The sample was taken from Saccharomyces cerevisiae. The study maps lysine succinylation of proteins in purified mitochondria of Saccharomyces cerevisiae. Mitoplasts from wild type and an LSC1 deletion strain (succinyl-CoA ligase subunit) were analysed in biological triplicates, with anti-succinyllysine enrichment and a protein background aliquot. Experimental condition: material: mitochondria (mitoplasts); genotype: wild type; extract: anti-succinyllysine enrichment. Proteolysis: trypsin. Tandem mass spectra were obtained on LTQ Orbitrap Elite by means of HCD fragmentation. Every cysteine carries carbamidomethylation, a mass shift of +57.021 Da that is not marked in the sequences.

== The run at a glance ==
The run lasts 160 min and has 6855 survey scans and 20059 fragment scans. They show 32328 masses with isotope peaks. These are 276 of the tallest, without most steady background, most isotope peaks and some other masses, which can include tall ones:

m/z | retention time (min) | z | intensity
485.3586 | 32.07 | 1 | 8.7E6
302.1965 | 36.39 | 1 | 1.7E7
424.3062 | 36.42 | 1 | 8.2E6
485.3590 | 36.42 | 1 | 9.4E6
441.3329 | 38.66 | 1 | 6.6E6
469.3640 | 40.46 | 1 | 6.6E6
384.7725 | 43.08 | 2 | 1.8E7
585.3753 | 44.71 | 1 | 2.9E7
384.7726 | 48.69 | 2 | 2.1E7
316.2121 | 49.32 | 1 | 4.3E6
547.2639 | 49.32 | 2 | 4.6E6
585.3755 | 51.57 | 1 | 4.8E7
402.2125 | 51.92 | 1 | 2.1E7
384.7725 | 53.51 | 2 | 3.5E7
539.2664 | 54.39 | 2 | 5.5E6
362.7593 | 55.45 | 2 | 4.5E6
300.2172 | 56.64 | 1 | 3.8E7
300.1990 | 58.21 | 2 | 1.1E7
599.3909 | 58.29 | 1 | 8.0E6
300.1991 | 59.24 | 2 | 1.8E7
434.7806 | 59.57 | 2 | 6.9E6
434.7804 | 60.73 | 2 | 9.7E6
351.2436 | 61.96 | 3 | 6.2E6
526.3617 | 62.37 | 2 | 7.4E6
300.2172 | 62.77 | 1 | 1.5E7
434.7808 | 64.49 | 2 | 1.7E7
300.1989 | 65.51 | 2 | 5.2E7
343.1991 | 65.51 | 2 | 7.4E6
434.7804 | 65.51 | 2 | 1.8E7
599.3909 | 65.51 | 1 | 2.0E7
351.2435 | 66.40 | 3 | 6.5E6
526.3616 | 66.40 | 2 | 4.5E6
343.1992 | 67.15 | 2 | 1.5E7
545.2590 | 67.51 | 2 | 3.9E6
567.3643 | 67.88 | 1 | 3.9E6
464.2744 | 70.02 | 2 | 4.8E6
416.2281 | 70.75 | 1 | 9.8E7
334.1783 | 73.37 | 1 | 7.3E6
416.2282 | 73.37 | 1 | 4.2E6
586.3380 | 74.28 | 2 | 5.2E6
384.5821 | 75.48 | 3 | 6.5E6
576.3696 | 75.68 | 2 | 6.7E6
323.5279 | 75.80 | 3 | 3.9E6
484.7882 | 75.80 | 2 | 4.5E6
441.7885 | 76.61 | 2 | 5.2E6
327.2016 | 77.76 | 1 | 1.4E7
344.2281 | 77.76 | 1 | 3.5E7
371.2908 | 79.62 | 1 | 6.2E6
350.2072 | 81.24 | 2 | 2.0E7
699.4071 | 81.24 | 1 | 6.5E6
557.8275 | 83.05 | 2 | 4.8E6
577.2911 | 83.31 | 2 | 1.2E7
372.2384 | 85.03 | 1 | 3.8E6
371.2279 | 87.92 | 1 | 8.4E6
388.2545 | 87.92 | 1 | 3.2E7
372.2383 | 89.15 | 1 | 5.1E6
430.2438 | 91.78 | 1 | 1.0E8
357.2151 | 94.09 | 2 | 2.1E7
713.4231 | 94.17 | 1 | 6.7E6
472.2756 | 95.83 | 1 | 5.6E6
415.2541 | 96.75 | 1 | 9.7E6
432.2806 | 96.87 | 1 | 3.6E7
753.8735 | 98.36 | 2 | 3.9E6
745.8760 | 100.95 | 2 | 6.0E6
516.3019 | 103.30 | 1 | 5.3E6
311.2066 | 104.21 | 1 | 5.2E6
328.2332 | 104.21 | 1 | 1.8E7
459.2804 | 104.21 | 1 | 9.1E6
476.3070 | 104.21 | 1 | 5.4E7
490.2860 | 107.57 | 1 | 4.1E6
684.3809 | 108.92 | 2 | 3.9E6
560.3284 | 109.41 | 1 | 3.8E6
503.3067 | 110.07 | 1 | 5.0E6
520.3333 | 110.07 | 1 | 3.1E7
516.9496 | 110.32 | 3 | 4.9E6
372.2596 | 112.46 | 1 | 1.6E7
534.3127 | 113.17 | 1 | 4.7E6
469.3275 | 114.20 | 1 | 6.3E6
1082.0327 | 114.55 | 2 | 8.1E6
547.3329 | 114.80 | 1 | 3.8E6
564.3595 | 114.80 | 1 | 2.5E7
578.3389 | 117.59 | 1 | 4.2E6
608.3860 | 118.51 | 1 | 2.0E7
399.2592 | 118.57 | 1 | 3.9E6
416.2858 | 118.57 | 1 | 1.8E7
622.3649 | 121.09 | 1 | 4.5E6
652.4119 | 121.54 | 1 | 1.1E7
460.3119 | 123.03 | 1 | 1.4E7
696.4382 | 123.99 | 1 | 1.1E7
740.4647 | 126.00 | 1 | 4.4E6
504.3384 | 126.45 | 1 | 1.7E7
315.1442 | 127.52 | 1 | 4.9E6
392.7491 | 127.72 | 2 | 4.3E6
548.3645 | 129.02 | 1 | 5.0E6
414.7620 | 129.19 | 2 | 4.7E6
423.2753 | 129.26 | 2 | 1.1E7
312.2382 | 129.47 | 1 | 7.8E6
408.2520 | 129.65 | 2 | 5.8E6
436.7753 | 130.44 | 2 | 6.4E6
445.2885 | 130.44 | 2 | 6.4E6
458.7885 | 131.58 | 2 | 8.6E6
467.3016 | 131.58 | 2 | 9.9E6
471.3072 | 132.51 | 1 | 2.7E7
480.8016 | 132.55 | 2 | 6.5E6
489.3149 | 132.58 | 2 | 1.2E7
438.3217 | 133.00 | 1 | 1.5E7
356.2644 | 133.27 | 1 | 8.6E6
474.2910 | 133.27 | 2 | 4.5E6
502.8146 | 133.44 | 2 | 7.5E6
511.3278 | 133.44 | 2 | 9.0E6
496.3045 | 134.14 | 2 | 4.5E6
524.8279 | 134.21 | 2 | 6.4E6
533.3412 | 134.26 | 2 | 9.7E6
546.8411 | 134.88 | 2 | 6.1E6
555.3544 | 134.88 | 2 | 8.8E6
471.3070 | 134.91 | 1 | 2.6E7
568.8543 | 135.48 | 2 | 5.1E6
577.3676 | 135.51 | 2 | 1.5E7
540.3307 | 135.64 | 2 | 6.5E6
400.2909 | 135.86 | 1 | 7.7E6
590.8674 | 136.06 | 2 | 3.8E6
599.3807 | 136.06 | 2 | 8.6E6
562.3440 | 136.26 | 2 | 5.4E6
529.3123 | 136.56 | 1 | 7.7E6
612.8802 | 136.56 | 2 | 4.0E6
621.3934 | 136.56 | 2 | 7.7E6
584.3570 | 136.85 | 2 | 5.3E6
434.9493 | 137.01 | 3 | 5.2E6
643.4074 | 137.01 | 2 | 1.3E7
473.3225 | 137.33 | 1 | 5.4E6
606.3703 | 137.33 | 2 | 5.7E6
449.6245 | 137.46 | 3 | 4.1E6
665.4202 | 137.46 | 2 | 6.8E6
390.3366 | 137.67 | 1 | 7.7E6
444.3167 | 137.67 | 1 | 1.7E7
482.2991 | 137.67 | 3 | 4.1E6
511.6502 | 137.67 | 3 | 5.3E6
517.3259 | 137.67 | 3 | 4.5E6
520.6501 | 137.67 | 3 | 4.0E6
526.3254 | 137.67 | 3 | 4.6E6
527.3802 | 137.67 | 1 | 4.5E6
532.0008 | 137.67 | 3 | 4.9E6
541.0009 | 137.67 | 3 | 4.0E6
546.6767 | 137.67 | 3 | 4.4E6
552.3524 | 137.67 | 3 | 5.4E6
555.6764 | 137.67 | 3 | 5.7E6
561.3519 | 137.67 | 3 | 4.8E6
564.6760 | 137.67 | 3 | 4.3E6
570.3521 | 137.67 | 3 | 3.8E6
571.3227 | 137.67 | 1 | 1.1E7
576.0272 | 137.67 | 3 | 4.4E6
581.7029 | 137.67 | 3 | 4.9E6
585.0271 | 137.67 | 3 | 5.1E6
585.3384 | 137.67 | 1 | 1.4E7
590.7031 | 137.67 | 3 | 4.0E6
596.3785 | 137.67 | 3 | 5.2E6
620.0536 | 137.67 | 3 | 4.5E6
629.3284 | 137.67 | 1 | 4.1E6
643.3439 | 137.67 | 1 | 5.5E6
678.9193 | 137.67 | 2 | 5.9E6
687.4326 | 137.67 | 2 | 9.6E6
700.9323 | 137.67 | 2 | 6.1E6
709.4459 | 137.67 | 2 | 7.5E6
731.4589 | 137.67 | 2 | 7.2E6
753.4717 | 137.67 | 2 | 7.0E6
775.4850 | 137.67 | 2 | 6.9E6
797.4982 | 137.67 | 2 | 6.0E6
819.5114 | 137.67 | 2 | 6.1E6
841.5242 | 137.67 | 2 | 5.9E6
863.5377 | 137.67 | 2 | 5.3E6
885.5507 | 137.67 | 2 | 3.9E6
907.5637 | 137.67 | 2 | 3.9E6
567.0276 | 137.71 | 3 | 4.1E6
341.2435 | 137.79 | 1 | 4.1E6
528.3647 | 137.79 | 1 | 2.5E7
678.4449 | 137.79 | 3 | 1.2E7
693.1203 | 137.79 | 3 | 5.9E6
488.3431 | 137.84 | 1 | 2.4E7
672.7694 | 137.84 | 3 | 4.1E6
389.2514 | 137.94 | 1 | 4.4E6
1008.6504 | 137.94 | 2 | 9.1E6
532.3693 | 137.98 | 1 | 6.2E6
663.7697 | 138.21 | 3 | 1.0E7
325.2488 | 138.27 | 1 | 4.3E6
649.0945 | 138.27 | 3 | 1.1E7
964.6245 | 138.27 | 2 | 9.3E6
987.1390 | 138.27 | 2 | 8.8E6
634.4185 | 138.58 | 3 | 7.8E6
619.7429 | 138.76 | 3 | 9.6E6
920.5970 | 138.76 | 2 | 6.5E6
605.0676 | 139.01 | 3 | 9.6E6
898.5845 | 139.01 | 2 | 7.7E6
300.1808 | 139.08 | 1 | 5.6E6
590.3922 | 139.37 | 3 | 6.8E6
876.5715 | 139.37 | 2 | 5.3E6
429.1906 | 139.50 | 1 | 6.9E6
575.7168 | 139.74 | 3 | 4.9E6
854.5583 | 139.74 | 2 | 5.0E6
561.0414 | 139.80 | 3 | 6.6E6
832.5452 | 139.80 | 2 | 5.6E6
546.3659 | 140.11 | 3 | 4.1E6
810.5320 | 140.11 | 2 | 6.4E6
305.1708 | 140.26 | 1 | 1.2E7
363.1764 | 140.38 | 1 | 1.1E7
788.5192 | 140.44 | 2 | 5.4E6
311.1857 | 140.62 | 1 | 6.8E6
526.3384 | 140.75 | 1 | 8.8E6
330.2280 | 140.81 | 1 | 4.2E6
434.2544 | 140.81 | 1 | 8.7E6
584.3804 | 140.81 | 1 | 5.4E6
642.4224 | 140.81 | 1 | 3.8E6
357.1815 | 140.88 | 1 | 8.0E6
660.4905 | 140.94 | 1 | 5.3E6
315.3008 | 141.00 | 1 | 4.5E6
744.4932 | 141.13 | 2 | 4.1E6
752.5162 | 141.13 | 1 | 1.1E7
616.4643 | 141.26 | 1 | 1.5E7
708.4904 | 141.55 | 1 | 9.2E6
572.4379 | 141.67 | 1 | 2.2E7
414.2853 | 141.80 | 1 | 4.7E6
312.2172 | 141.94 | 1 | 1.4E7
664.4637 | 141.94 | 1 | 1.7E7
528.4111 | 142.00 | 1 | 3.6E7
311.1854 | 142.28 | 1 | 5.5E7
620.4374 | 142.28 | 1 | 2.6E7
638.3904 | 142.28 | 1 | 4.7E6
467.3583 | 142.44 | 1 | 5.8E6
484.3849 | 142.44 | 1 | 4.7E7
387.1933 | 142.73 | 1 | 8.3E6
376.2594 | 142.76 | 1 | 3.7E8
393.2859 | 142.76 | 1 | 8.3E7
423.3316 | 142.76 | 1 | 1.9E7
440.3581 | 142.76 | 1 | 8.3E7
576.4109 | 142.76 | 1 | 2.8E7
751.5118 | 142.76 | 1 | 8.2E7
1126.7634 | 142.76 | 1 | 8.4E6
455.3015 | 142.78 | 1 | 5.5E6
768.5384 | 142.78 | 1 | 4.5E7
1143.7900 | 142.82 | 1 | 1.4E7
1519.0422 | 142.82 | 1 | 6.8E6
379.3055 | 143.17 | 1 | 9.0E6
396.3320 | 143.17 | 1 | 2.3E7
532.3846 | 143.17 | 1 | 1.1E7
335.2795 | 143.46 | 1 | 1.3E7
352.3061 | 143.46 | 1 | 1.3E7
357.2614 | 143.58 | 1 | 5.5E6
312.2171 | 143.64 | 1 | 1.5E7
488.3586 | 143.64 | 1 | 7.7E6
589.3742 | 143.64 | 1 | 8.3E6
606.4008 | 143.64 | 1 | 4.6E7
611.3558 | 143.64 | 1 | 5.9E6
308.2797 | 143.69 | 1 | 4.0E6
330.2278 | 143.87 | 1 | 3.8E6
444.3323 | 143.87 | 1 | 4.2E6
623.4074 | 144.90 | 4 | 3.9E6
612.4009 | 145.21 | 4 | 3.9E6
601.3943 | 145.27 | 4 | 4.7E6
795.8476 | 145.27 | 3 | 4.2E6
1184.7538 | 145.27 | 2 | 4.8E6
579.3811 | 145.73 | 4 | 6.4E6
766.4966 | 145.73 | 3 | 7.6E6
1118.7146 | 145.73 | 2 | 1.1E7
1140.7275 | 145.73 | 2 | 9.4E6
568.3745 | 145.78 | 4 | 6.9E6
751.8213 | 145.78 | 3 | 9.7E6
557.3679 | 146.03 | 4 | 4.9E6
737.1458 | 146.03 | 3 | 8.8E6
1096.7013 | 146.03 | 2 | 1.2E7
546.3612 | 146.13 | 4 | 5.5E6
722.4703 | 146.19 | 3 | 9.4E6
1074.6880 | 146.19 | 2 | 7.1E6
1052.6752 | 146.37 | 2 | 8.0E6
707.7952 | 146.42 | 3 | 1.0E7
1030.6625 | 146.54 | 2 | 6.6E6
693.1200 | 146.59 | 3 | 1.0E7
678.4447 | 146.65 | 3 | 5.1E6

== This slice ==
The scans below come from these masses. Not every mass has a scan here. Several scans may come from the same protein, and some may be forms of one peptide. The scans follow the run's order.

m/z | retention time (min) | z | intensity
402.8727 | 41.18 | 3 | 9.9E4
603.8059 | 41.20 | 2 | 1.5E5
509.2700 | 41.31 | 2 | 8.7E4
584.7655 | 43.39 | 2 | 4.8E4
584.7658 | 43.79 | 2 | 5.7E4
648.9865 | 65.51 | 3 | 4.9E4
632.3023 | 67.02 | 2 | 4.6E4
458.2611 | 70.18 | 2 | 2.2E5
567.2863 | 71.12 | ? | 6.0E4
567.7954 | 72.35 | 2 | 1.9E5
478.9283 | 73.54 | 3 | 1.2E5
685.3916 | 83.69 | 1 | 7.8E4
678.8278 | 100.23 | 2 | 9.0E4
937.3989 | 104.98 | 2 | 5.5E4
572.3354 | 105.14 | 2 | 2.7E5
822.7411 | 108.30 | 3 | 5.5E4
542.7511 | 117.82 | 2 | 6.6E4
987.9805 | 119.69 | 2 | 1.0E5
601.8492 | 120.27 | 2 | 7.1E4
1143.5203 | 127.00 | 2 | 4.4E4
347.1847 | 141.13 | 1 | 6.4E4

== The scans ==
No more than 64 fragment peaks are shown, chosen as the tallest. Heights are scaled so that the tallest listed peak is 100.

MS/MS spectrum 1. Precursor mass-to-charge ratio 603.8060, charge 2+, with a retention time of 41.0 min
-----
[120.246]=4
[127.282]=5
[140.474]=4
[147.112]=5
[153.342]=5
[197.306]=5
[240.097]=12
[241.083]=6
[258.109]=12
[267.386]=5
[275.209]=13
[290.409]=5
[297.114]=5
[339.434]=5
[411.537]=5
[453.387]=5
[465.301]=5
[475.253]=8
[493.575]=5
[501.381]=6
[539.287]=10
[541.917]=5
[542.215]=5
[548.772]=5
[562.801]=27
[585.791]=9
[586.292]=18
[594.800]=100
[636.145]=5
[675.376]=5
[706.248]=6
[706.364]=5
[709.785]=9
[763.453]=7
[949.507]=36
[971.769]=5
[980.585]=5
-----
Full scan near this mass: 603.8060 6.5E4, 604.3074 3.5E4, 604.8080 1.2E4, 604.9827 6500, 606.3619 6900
Ions assigned:
147.112	y1+ +K
275.209	y2+ +K
501.381	y4+ +II
763.453	y6+ +M(ox)D
949.507	y8+ +GE
475.253	y8++
539.287	y9++ +Q
258.109	b2+ +EQ
706.248	b6+
240.097	b2-H2O+
241.083	b2-NH3+
297.114	b3-H2O+
594.800	precursor-H2O++
Rank 1: EQGEM(ox)DIIKK
ID confidence: 99%
Next best: none close
Protein: Altered inheritance of mitochondria protein 41, mitochondrial (AIM41, Q12032)

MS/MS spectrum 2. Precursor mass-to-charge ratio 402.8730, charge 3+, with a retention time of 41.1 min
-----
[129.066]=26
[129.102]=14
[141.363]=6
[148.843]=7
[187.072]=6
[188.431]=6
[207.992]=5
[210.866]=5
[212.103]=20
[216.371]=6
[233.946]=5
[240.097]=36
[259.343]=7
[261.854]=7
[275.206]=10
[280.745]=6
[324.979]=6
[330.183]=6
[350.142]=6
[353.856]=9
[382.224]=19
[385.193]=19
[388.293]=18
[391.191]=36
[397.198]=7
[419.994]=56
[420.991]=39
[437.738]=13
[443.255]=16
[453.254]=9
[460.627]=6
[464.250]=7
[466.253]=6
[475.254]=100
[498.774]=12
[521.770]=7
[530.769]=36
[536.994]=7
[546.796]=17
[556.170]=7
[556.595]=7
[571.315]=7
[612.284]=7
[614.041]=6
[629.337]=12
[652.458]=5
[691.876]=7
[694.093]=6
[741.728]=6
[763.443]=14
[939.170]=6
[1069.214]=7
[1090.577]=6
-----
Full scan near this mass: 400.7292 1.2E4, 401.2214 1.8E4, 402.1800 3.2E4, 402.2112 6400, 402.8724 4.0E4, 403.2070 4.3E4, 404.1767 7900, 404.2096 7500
Same neutral mass as scan 1, in a different charge state and at about the same time. Shared peaks include scan 1's y2+, y6+ and y8++.
Ions assigned:
275.206	y2+ +KK
388.293	y3+ +I
763.443	y6+ +M(ox)DI
382.224	y6++
475.254	y8++ +GE
129.102	y1-H2O+
437.738	y7-H2O++
443.255	y8-CH4SO++
466.253	y8-H2O++
530.769	y9-NH3++
240.097	b2-H2O+
397.198	precursor-NH3+++
Rank 1: EQGEM(ox)DIIKK
ID confidence: 90%
Next best: none close
Protein: Altered inheritance of mitochondria protein 41, mitochondrial (AIM41, Q12032)

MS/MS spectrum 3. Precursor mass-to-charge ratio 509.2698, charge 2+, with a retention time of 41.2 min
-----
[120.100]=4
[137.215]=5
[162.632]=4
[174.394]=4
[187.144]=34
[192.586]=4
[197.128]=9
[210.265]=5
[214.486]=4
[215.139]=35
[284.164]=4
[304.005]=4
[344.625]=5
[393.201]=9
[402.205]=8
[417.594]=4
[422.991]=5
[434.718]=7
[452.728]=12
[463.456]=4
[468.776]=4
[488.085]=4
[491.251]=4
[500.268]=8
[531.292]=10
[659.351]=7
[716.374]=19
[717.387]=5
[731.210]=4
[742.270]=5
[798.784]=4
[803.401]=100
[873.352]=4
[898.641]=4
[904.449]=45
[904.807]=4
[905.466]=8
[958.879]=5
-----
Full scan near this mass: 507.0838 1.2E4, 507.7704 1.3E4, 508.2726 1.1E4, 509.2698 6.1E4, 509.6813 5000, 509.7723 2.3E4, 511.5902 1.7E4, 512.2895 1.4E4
Ions assigned:
531.292	y4+
659.351	y5+ +Q
716.374	y6+ +G
803.401	y7+ +S
402.205	y7++
904.449	y8+ +T
452.728	y8++
215.139	b2+ +IT
393.201	y7-H2O++
197.128	b2-H2O+
284.164	b3-H2O+
187.144	a2+
500.268	precursor-H2O++
Rank 1: ITSGQELNR
ID confidence: 99%
Next best: none close
Protein: Mitochondrial GTP/GDP carrier protein 1 (GGC1, P38988)

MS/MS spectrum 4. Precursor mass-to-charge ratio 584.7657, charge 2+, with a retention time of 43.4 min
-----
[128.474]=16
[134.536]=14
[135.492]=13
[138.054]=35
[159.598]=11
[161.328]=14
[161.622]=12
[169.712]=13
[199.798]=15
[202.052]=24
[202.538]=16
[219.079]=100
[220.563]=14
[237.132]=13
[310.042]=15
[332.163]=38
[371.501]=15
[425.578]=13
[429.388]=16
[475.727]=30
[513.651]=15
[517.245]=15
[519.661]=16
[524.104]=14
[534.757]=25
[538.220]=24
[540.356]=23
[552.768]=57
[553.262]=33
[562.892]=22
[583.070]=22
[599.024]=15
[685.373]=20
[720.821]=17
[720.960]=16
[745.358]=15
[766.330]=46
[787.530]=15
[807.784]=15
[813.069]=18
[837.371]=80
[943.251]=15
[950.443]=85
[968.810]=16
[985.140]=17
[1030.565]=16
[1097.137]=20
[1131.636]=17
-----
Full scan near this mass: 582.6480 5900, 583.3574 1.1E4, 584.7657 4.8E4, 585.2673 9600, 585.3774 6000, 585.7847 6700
Ions assigned:
538.220	y4+
766.330	y5+ +K(succ)
837.371	y6+ +A
950.443	y7+ +I
475.727	y7++
219.079	b2+ +AM(ox)
332.163	b3+ +I
552.768	precursor-CH4SO++
Rank 1: AM(ox)IAK(succ)DEM(ox)K
ID confidence: 85%
Next best: AM(ox)IAKDEM(ox)K(succ) (15%)
Protein: Altered inheritance of mitochondria protein 41, mitochondrial (AIM41, Q12032)

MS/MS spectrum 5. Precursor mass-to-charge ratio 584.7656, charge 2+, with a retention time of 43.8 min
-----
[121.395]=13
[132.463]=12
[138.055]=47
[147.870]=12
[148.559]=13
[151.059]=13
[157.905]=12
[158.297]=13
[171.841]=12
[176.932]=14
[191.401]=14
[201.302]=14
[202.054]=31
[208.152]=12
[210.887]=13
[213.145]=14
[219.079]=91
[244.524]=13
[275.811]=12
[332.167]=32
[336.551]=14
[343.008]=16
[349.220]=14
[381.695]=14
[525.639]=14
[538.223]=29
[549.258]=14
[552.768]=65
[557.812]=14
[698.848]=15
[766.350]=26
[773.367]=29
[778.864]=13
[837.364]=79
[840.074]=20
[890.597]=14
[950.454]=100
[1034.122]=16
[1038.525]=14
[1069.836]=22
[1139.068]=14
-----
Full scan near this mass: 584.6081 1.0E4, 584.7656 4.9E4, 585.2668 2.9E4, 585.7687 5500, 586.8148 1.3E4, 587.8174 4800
The same precursor as scan 4 and at about the same time. The peaks in common include scan 4's b2+, b3+, y4+, y6+ and y7+.
Ions assigned:
538.223	y4+
837.364	y6+ +AK(succ)
950.454	y7+ +I
219.079	b2+ +AM(ox)
332.167	b3+ +I
773.367	y6-CH4SO+
552.768	precursor-CH4SO++
Rank 1: AM(ox)IAK(succ)DEM(ox)K
ID confidence: 75%
Next best: AM(ox)IAKDEM(ox)K(succ) (15%)
Protein: Altered inheritance of mitochondria protein 41, mitochondrial (AIM41, Q12032)

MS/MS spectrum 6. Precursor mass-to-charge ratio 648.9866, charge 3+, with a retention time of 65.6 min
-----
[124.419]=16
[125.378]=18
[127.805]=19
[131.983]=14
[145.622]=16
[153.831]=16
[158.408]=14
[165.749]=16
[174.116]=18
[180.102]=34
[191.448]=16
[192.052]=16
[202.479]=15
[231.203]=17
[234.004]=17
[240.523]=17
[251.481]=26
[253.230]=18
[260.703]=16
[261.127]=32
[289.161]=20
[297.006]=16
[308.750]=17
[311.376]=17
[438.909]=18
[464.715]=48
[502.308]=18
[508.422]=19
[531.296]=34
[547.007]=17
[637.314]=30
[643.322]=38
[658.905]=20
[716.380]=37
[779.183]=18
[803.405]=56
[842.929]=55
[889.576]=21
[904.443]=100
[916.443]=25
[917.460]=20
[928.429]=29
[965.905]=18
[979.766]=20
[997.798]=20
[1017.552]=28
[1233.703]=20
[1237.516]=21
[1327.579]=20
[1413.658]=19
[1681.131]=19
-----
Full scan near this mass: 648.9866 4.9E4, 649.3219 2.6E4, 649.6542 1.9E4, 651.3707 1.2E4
Against scan 3, the neutral mass is about 927.41 Da heavier. The peaks in common include that scan's y4+, y6+, y7+ and y8+. Shifted by that mass, divided by the ion's charge: that scan's y8++ to 916.443 (y15++ here).
Ions assigned:
289.161	y2+ +NR
531.296	y4+ +EL
716.380	y6+ +GQ
803.405	y7+ +S
904.443	y8+ +T
1017.552	y9+ +I
842.929	y14++
916.443	y15++ +M(ox)
261.127	b2+ +LM(ox)
928.429	b7+
464.715	b7++
643.322	precursor-NH3+++
Rank 1: LM(ox)SNHTK(succ)ITSGQELNR
ID confidence: 99%
Next best: none close
Protein: Mitochondrial GTP/GDP carrier protein 1 (GGC1, P38988)

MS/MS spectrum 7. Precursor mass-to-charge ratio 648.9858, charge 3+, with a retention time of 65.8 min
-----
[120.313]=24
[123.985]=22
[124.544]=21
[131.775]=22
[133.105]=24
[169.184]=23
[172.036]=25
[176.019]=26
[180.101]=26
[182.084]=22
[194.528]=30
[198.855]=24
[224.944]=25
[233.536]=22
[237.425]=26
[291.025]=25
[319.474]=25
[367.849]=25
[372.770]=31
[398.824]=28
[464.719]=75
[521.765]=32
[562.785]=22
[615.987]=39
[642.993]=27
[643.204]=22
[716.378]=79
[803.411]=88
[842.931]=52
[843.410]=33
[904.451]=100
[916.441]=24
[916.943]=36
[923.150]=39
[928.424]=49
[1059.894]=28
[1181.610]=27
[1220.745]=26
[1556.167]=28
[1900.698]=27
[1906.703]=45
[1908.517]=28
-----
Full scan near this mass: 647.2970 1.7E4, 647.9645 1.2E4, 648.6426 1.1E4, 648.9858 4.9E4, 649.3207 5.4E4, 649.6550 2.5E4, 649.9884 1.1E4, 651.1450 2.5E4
Same precursor as scan 6 and at about the same time. Recurring here: scan 6's b7+, b7++, y6+, y7+, y8+, y14++ and y15++.
Ions assigned:
716.378	y6+
803.411	y7+ +S
904.451	y8+ +T
842.931	y14++
916.441	y15++ +M(ox)
928.424	b7+
464.719	b7++
562.785	b9-H2O++
642.993	precursor-H2O+++
916.943	y15++ iso1
Rank 1: LM(ox)SNHTK(succ)ITSGQELNR
ID confidence: 90%
Next best: none close
Protein: Mitochondrial GTP/GDP carrier protein 1 (GGC1, P38988)

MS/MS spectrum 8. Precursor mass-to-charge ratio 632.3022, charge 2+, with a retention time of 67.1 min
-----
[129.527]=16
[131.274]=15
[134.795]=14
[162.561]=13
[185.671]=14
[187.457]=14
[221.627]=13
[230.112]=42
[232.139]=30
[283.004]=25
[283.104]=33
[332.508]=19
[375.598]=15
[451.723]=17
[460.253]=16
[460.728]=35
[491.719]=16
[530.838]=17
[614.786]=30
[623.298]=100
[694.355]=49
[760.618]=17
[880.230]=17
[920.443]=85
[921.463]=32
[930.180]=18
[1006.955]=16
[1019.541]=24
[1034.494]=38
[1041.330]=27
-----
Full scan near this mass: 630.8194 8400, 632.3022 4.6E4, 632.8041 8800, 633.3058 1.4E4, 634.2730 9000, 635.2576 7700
Ions assigned:
232.139	y2+ +GR
460.253	y3+ +K(succ)
694.355	y5+ +SF
920.443	y7+ +PE
460.728	y7++
1034.494	y8+ +N
230.112	b2+ +QT
451.723	y7-H2O++
623.298	precursor-H2O++
Rank 1: QTNPESFK(succ)GR
ID confidence: 99%
Next best: none close
Protein: Mitochondrial GTP/GDP carrier protein 1 (GGC1, P38988)

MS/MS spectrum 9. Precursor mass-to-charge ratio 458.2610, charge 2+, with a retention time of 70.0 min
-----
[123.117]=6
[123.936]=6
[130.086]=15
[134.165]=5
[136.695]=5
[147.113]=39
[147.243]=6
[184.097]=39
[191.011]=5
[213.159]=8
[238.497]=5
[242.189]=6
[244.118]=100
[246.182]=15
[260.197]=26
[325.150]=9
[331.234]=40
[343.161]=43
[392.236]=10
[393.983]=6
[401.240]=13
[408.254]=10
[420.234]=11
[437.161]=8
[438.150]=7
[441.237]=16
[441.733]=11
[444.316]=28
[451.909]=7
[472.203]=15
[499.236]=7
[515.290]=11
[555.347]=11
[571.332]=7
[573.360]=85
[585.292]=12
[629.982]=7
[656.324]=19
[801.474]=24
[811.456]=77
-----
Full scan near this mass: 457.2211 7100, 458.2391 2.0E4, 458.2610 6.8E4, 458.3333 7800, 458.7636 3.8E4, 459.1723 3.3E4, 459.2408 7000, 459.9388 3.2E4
Ions assigned:
147.113	y1+ +K
260.197	y2+ +L
331.234	y3+ +A
444.316	y4+ +I
573.360	y5+ +E
801.474	y6+ +K(succ)
401.240	y6++
343.161	b2+ +NK(succ)
472.203	b3+ +E
585.292	b4+ +I
656.324	b5+ +A
130.086	y1-NH3+
242.189	y2-H2O+
555.347	y5-H2O+
392.236	y6-H2O++
325.150	b2-H2O+
Rank 1: NK(succ)EIALK
ID confidence: 99%
Next best: none close
Protein: Altered inheritance of mitochondria protein 41, mitochondrial (AIM41, Q12032)

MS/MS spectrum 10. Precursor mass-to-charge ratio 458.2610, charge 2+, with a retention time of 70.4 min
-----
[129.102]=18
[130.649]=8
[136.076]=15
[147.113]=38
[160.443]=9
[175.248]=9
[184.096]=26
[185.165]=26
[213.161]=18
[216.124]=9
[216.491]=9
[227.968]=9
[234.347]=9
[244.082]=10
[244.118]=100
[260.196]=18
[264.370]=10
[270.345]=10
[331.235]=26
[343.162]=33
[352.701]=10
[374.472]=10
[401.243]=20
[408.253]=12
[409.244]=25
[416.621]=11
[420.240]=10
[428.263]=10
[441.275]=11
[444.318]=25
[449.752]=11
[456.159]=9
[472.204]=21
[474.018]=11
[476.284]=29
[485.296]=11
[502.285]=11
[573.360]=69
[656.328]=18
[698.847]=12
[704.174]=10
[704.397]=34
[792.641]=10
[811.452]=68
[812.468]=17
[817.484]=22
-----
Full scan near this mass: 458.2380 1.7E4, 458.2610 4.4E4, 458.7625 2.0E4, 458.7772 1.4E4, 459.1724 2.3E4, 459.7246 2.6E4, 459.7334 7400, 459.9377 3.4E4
Same precursor as scan 9 and at about the same time. The peaks in common include scan 9's b3+, b5+, y1+, y2+, y3+, y4+, y5+ and y6++.
Ions assigned:
147.113	y1+ +K
260.196	y2+ +L
331.235	y3+ +A
444.318	y4+ +I
573.360	y5+ +E
401.243	y6++ +K(succ)
343.162	b2+ +NK(succ)
472.204	b3+ +E
656.328	b5+ +IA
129.102	y1-H2O+
449.752	precursor-NH3++
Rank 1: NK(succ)EIALK
ID confidence: 99%
Next best: none close
Protein: Altered inheritance of mitochondria protein 41, mitochondrial (AIM41, Q12032)

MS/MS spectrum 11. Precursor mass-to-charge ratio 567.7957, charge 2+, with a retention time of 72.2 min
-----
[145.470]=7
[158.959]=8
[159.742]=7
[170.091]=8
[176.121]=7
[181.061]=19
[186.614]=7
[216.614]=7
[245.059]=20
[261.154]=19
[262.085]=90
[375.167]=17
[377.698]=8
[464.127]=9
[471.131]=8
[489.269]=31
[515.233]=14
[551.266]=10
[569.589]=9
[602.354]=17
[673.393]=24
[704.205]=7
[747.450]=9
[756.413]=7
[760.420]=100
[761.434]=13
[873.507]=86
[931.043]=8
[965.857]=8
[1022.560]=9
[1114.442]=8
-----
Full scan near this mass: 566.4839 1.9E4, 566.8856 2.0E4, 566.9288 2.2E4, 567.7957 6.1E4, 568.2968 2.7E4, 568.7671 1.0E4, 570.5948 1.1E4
Ions assigned:
261.154	y2+ +NK
489.269	y3+ +K(succ)
602.354	y4+ +I
673.393	y5+ +A
760.420	y6+ +S
873.507	y7+ +L
262.085	b2+ +NM(ox)
375.167	b3+ +L
245.059	b2-NH3+
515.233	b5-H2O+
Rank 1: NM(ox)LSAIK(succ)NK
ID confidence: 95%
Next best: none close
Protein: Altered inheritance of mitochondria protein 41, mitochondrial (AIM41, Q12032)

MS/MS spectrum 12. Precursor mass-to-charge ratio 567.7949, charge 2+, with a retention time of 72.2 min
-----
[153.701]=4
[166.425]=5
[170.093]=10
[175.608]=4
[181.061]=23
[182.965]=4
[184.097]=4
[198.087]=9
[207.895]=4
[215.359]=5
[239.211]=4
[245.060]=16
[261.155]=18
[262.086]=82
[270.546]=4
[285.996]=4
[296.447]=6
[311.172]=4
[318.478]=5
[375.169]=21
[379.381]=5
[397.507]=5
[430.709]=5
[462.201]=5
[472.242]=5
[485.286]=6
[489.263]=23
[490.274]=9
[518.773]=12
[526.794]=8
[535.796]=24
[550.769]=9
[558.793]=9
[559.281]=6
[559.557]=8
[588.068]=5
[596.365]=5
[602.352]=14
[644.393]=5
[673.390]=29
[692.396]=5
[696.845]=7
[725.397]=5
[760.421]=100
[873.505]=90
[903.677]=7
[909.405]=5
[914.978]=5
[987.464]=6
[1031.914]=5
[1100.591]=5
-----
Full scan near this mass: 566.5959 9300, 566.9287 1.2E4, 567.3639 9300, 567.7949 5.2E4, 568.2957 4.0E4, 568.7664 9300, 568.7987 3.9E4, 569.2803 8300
Same precursor as scan 11 and at about the same time. Shared peaks include scan 11's b2+, b3+, y2+, y3+, y4+, y5+, y6+ and y7+.
Ions assigned:
261.155	y2+ +NK
489.263	y3+ +K(succ)
602.352	y4+ +I
673.390	y5+ +A
760.421	y6+ +S
873.505	y7+ +L
262.086	b2+ +NM(ox)
375.169	b3+ +L
462.201	b4+ +S
472.242	y3-NH3+
198.087	b2-CH4SO+
245.060	b2-NH3+
311.172	b3-CH4SO+
535.796	precursor-CH4SO++
558.793	precursor-H2O++
559.281	precursor-NH3++
Rank 1: NM(ox)LSAIK(succ)NK
ID confidence: 99%
Next best: none close
Protein: Altered inheritance of mitochondria protein 41, mitochondrial (AIM41, Q12032)

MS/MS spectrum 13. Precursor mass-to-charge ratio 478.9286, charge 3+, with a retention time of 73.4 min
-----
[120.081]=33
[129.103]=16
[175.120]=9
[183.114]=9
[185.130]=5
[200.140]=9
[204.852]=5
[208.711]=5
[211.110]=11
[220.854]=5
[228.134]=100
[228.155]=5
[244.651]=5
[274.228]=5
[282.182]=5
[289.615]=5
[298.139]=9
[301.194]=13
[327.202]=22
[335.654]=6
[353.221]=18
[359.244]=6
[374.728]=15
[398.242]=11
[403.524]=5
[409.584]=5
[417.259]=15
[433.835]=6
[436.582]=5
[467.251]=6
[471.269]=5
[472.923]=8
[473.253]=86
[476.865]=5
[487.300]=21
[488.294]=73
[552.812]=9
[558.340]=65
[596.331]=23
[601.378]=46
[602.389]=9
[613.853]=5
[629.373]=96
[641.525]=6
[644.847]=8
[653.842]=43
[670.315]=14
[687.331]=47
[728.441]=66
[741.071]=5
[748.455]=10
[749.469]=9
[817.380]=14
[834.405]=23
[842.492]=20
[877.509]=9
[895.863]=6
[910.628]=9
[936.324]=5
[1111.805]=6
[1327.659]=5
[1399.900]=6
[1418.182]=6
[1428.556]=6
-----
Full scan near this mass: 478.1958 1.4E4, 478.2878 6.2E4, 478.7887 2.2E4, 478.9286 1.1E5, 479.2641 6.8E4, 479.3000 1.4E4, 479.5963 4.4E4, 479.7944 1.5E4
Ions assigned:
175.120	y1+ +R
417.259	y3+ +NK
488.294	y4+ +A
244.651	y4++
601.378	y5+ +L
301.194	y5++
748.455	y6+ +F
374.728	y6++
552.812	y9++ +INE
596.331	y10++ +S
653.842	y11++ +D
687.331	b6+
834.405	b7+ +F
471.269	y4-NH3+
644.847	y11-H2O++
670.315	b6-NH3+
335.654	b6-NH3++
817.380	b7-NH3+
472.923	precursor-H2O+++
473.253	precursor-NH3+++
185.130	internal LA
200.140	internal IN-CO
228.134	internal IN
120.081	F immonium
Rank 1: KDSINEFLANKR
ID confidence: 99%
Next best: none close
Protein: Altered inheritance of mitochondria protein 41, mitochondrial (AIM41, Q12032)

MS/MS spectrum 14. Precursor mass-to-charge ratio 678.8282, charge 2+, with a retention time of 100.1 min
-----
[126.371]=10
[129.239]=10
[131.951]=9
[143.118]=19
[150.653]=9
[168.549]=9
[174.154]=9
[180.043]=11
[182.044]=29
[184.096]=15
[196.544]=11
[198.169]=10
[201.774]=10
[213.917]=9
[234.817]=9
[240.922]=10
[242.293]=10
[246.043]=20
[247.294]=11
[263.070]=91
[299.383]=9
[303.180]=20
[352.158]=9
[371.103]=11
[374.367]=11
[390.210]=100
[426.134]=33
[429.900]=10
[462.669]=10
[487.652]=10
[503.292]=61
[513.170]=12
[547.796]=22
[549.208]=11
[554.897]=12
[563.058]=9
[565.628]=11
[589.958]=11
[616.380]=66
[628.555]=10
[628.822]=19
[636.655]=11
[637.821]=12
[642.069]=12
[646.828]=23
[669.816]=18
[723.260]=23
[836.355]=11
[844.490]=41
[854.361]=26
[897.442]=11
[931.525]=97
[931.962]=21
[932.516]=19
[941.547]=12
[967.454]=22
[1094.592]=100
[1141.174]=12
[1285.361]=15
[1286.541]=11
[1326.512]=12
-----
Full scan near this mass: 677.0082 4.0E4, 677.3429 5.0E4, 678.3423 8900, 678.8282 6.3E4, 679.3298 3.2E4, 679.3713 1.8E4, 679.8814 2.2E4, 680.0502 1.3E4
Ions assigned:
303.180	y2+ +QR
390.210	y3+ +S
503.292	y4+ +I
616.380	y5+ +L
844.490	y6+ +K(succ)
931.525	y7+ +S
1094.592	y8+ +Y
547.796	y8++
263.070	b2+ +DM(ox)
426.134	b3+ +Y
513.170	b4+ +S
854.361	b6+ +K(succ)L
967.454	b7+ +I
723.260	b5-H2O+
836.355	b6-H2O+
646.828	precursor-CH4SO++
669.816	precursor-H2O++
Rank 1: DM(ox)YSK(succ)LISQR
ID confidence: 90%
Next best: none close
Protein: Altered inheritance of mitochondria protein 41, mitochondrial (AIM41, Q12032)

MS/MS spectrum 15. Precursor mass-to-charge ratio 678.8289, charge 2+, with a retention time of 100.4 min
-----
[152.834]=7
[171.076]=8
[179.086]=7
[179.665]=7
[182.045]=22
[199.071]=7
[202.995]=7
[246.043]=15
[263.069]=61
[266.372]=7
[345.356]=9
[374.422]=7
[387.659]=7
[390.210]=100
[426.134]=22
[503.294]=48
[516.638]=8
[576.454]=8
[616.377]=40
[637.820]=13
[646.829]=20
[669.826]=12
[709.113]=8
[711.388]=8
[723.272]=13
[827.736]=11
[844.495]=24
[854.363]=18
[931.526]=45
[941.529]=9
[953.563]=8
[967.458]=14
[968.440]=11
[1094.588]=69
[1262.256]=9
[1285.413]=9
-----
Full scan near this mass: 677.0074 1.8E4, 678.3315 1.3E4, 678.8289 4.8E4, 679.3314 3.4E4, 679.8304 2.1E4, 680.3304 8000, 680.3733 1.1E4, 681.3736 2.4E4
The same precursor as scan 14 and at about the same time. Recurring here: scan 14's b6+, b7+, y3+, y4+, y5+, y6+, y7+ and y8+.
Ions assigned:
390.210	y3+ +SQR
503.294	y4+ +I
616.377	y5+ +L
844.495	y6+ +K(succ)
931.526	y7+ +S
1094.588	y8+ +Y
263.069	b2+ +DM(ox)
426.134	b3+ +Y
854.363	b6+ +SK(succ)L
967.458	b7+ +I
199.071	b2-CH4SO+
723.272	b5-H2O+
646.829	precursor-CH4SO++
669.826	precursor-H2O++
Rank 1: DM(ox)YSK(succ)LISQR
ID confidence: 90%
Next best: none close
Protein: Altered inheritance of mitochondria protein 41, mitochondrial (AIM41, Q12032)

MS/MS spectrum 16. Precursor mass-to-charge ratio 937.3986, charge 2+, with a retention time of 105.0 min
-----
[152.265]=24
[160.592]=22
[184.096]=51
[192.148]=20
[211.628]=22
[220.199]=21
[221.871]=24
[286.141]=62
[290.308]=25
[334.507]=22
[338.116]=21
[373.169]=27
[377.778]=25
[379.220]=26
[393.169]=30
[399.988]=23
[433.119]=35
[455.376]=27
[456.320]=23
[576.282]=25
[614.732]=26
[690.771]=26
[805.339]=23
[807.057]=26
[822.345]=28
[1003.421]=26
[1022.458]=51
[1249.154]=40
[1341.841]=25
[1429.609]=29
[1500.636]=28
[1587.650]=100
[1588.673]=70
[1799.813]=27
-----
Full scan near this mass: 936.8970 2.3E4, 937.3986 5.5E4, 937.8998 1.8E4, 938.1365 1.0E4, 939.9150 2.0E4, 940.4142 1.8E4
Ions assigned:
822.345	y6+
1022.458	y8+ +SL
1429.609	y11+ +DEY
1500.636	y12+ +A
1587.650	y13+ +S
286.141	b2+ +GK(succ)
373.169	b3+ +S
Rank 1: GK(succ)SADEYSLYDM(ox)YSK via the M+1 peak
ID confidence: 40%
Next best: something else (60%)
Protein: Altered inheritance of mitochondria protein 41, mitochondrial (AIM41, Q12032), if the peptide is right

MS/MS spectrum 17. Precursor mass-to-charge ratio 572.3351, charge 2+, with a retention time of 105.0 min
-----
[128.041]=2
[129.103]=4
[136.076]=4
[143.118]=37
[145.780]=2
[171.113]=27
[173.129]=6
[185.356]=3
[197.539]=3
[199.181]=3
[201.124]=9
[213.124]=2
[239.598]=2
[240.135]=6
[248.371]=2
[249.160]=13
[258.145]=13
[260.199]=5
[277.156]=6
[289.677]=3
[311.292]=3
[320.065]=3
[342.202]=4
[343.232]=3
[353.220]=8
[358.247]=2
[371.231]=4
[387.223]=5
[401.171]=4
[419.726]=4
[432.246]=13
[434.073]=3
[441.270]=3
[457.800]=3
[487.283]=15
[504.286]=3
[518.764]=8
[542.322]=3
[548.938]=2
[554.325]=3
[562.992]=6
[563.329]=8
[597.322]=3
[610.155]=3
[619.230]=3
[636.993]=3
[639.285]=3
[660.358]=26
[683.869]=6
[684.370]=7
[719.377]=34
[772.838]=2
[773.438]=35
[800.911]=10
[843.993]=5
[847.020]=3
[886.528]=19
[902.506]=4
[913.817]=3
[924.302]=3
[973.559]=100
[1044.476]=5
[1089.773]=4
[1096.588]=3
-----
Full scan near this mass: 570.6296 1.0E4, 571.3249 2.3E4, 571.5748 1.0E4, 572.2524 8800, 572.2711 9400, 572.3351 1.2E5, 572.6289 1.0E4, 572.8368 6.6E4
Ions assigned:
260.199	y2+ +LK
432.246	y4+ +GD
660.358	y5+ +K(succ)
773.438	y6+ +L
387.223	y6++
886.528	y7+ +L
973.559	y8+ +S
487.283	y8++
171.113	b2+ +AV
258.145	b3+ +S
371.231	b4+ +L
129.103	y1-H2O+
240.135	b3-H2O+
353.220	b4-H2O+
143.118	a2+
343.232	a4+
563.329	precursor-H2O++
173.129	internal SL-CO
201.124	internal SL
342.202	internal LK(succ)
401.171	internal K(succ)GD
542.322	internal SLLK(succ)
Rank 1: AVSLLK(succ)GDLK
ID confidence: 90%
Next best: none close
Protein: Altered inheritance of mitochondria protein 41, mitochondrial (AIM41, Q12032)

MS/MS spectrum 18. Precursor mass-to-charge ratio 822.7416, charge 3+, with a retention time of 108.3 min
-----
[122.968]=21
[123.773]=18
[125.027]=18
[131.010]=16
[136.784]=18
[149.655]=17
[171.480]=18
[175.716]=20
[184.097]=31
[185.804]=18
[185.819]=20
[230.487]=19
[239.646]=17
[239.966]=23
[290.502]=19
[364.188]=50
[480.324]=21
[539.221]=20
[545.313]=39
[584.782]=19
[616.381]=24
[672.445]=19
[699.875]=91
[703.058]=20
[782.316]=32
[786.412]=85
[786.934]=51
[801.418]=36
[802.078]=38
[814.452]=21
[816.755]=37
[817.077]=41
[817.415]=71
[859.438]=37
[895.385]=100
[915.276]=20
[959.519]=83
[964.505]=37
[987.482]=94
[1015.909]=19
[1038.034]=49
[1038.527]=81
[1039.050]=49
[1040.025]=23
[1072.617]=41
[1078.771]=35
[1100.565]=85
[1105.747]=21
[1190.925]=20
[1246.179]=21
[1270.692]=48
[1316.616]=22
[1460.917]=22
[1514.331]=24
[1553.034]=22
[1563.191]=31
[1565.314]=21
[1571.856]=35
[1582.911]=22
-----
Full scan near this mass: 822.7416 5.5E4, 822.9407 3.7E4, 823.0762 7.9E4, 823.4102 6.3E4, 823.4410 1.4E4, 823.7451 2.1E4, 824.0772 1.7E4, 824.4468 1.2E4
Ions assigned:
616.381	y5+
959.519	y8+ +DID
1072.617	y9+ +L
1571.856	y14+
786.412	y14++
964.505	y17++ +DQL
1038.034	y18++ +M(ox)
539.221	b3+ +K(succ)YM(ox)
782.316	b5+ +DQ
895.385	b6+ +L
1270.692	y11-H2O+
364.188	a2+
801.418	precursor-CH4SO+++
816.755	precursor-H2O+++
817.077	precursor-NH3+++
817.415	precursor-NH3+++ iso1
1038.527	y18++ iso1
Rank 1: K(succ)YM(ox)DQLPVSSELDIDQNVKK
ID confidence: 90%
Next best: none close
Protein: Altered inheritance of mitochondria protein 41, mitochondrial (AIM41, Q12032)

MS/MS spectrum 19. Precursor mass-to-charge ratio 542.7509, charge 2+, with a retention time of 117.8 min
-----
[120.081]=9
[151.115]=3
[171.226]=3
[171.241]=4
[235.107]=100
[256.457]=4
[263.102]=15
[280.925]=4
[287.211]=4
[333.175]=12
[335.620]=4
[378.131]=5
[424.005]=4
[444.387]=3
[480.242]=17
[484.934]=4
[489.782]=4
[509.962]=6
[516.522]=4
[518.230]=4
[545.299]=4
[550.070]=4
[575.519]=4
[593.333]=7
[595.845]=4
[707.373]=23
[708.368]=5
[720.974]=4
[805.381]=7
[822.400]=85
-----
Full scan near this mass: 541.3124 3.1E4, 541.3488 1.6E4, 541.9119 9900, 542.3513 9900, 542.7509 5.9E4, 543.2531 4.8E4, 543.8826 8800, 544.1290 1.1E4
Ions assigned:
333.175	y3+ +GEK
480.242	y4+ +F
593.333	y5+ +L
707.373	y6+ +N
822.400	y7+ +D
263.102	b2+ +DF
378.131	b3+ +D
805.381	y7-NH3+
235.107	a2+
120.081	F immonium
Rank 1: DFDNLFGEK
ID confidence: 99%
Next best: none close
Protein: Mitochondrial GTP/GDP carrier protein 1 (GGC1, P38988)

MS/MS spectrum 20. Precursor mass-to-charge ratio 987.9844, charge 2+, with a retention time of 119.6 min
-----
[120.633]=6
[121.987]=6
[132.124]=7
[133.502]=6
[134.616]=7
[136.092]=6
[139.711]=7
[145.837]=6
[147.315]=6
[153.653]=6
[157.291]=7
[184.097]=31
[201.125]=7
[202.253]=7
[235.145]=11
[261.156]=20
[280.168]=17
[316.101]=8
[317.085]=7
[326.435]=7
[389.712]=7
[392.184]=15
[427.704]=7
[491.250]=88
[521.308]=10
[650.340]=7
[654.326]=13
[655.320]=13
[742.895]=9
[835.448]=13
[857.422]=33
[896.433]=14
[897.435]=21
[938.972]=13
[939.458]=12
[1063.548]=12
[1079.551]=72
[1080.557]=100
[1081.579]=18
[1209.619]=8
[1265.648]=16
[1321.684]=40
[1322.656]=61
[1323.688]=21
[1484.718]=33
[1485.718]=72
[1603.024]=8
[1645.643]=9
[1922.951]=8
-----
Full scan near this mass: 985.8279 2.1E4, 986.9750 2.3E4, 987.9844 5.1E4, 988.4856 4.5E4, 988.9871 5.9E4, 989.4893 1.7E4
Ions assigned:
261.156	y2+ +NK
521.308	y4+ +FL
1079.551	y9+
1484.718	y13+
491.250	b3+ +VYK(succ)
235.145	a2+
Rank 1: VYK(succ)YGGQPFANEFLNK
ID confidence: 90%
Next best: none close
Protein: Mitochondrial GTP/GDP carrier protein 1 (GGC1, P38988)

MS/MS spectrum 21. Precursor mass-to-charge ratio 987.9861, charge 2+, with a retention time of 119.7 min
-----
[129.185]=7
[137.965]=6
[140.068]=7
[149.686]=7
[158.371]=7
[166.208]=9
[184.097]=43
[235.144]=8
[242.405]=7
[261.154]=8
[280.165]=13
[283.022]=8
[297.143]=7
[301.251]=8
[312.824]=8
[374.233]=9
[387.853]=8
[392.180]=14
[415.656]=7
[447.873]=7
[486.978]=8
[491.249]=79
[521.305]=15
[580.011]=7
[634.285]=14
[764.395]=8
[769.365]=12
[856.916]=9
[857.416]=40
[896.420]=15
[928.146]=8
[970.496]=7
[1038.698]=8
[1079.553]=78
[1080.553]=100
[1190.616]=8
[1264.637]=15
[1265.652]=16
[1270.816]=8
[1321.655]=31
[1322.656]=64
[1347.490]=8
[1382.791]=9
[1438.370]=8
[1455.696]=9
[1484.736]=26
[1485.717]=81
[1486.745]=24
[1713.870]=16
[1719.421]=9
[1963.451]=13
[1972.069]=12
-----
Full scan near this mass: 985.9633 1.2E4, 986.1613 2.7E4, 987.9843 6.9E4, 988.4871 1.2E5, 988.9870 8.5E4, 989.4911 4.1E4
Same precursor as scan 20 and at about the same time. Shared peaks include scan 20's b3+, y2+, y4+, y9+ and y13+.
Ions assigned:
261.154	y2+ +NK
374.233	y3+ +L
521.305	y4+ +F
764.395	y6+ +NE
1079.553	y9+ +PFA
1264.637	y11+ +GQ
1321.655	y12+ +G
1484.736	y13+ +Y
856.916	y14++ +K(succ)
491.249	b3+ +VYK(succ)
896.420	b7+
235.144	a2+
1080.553	y9+ iso1
1265.652	y11+ iso1
Rank 1: VYK(succ)YGGQPFANEFLNK
ID confidence: 99%
Next best: none close
Protein: Mitochondrial GTP/GDP carrier protein 1 (GGC1, P38988)

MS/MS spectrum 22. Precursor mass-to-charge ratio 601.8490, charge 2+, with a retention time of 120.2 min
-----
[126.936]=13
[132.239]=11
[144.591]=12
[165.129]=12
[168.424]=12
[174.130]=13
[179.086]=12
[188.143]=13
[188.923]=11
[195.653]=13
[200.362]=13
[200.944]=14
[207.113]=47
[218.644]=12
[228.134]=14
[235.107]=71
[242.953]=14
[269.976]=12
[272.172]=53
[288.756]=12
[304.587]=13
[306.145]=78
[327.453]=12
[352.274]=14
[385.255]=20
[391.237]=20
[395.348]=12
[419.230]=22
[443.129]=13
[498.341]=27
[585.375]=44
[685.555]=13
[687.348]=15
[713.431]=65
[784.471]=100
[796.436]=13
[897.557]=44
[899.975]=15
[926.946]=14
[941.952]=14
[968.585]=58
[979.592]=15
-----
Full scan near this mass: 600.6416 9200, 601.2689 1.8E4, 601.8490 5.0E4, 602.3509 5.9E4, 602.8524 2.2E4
Ions assigned:
272.172	y2+ +PR
385.255	y3+ +I
498.341	y4+ +L
585.375	y5+ +S
713.431	y6+ +Q
784.471	y7+ +A
897.557	y8+ +L
968.585	y9+ +A
235.107	b2+ +SF
306.145	b3+ +A
419.230	b4+ +L
687.348	b7-H2O+
207.113	a2+
391.237	a4+
Rank 1: SFALAQSLIPR
ID confidence: 99%
Next best: none close
Protein: Mitochondrial GTP/GDP carrier protein 1 (GGC1, P38988)

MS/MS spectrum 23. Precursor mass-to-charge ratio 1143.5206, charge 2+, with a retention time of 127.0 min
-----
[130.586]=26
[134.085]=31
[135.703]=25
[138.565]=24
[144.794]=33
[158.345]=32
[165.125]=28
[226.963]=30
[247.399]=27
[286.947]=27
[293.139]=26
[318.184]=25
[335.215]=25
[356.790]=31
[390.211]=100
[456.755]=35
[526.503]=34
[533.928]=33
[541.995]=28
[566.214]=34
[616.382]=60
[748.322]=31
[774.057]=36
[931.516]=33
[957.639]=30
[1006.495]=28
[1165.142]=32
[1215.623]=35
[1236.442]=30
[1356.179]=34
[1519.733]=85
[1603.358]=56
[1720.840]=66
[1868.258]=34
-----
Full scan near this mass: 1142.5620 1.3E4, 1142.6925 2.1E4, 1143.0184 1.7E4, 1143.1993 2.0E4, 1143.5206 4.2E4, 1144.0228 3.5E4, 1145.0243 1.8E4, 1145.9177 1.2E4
Ions assigned:
390.211	y3+ +SQR
616.382	y5+ +LI
931.516	y7+ +SK(succ)
1519.733	y11+
1006.495	y15++
566.214	b5+
748.322	b7-H2O+
Rank 1: SADEYSLYDM(ox)YSK(succ)LISQR via the M+1 peak
ID confidence: 40%
Next best: something else (60%)
Protein: Altered inheritance of mitochondria protein 41, mitochondrial (AIM41, Q12032), if the peptide is right

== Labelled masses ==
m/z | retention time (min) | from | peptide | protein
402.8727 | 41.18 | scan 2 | EQGEM(ox)DIIKK | AIM41
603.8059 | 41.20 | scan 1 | EQGEM(ox)DIIKK | AIM41
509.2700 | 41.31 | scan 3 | ITSGQELNR | GGC1
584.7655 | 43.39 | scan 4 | AM(ox)IAK(succ)DEM(ox)K (site uncertain) | AIM41
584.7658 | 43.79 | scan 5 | AM(ox)IAK(succ)DEM(ox)K (site uncertain) | AIM41
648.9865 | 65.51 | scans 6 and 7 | LM(ox)SNHTK(succ)ITSGQELNR | GGC1
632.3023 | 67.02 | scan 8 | QTNPESFK(succ)GR | GGC1
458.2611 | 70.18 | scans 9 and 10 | NK(succ)EIALK | AIM41
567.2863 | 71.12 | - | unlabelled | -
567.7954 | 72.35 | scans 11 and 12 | NM(ox)LSAIK(succ)NK | AIM41
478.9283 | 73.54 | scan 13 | KDSINEFLANKR | AIM41
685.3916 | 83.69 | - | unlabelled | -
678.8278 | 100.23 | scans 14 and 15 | DM(ox)YSK(succ)LISQR | AIM41
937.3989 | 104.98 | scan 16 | GK(succ)SADEYSLYDM(ox)YSK via the M+1 peak (only a guess) | AIM41, if the peptide is right
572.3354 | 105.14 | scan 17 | AVSLLK(succ)GDLK | AIM41
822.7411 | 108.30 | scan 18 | K(succ)YM(ox)DQLPVSSELDIDQNVKK | AIM41
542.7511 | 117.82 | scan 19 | DFDNLFGEK | GGC1
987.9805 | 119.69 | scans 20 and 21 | VYK(succ)YGGQPFANEFLNK | GGC1
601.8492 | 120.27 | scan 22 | SFALAQSLIPR | GGC1
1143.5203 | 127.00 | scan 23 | SADEYSLYDM(ox)YSK(succ)LISQR via the M+1 peak (only a guess) | AIM41, if the peptide is right
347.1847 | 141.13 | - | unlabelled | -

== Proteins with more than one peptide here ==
- Scans 1, 2, 4, 5, 9, 10, 11, 12, 13, 14, 15, 17 and 18: 8 peptides of Altered inheritance of mitochondria protein 41, mitochondrial (AIM41, Q12032). These scans cover residues 28-37, 39-47, 53-66, 77-98 and 105-133 of its 185 residues. Scans 16 and 23 may belong here too.
- Scans 3, 6, 7, 8, 19, 20, 21 and 22: 6 peptides of Mitochondrial GTP/GDP carrier protein 1 (GGC1, P38988). These scans cover residues 38-53, 87-102, 107-115, 147-156 and 283-293 of its 300 residues.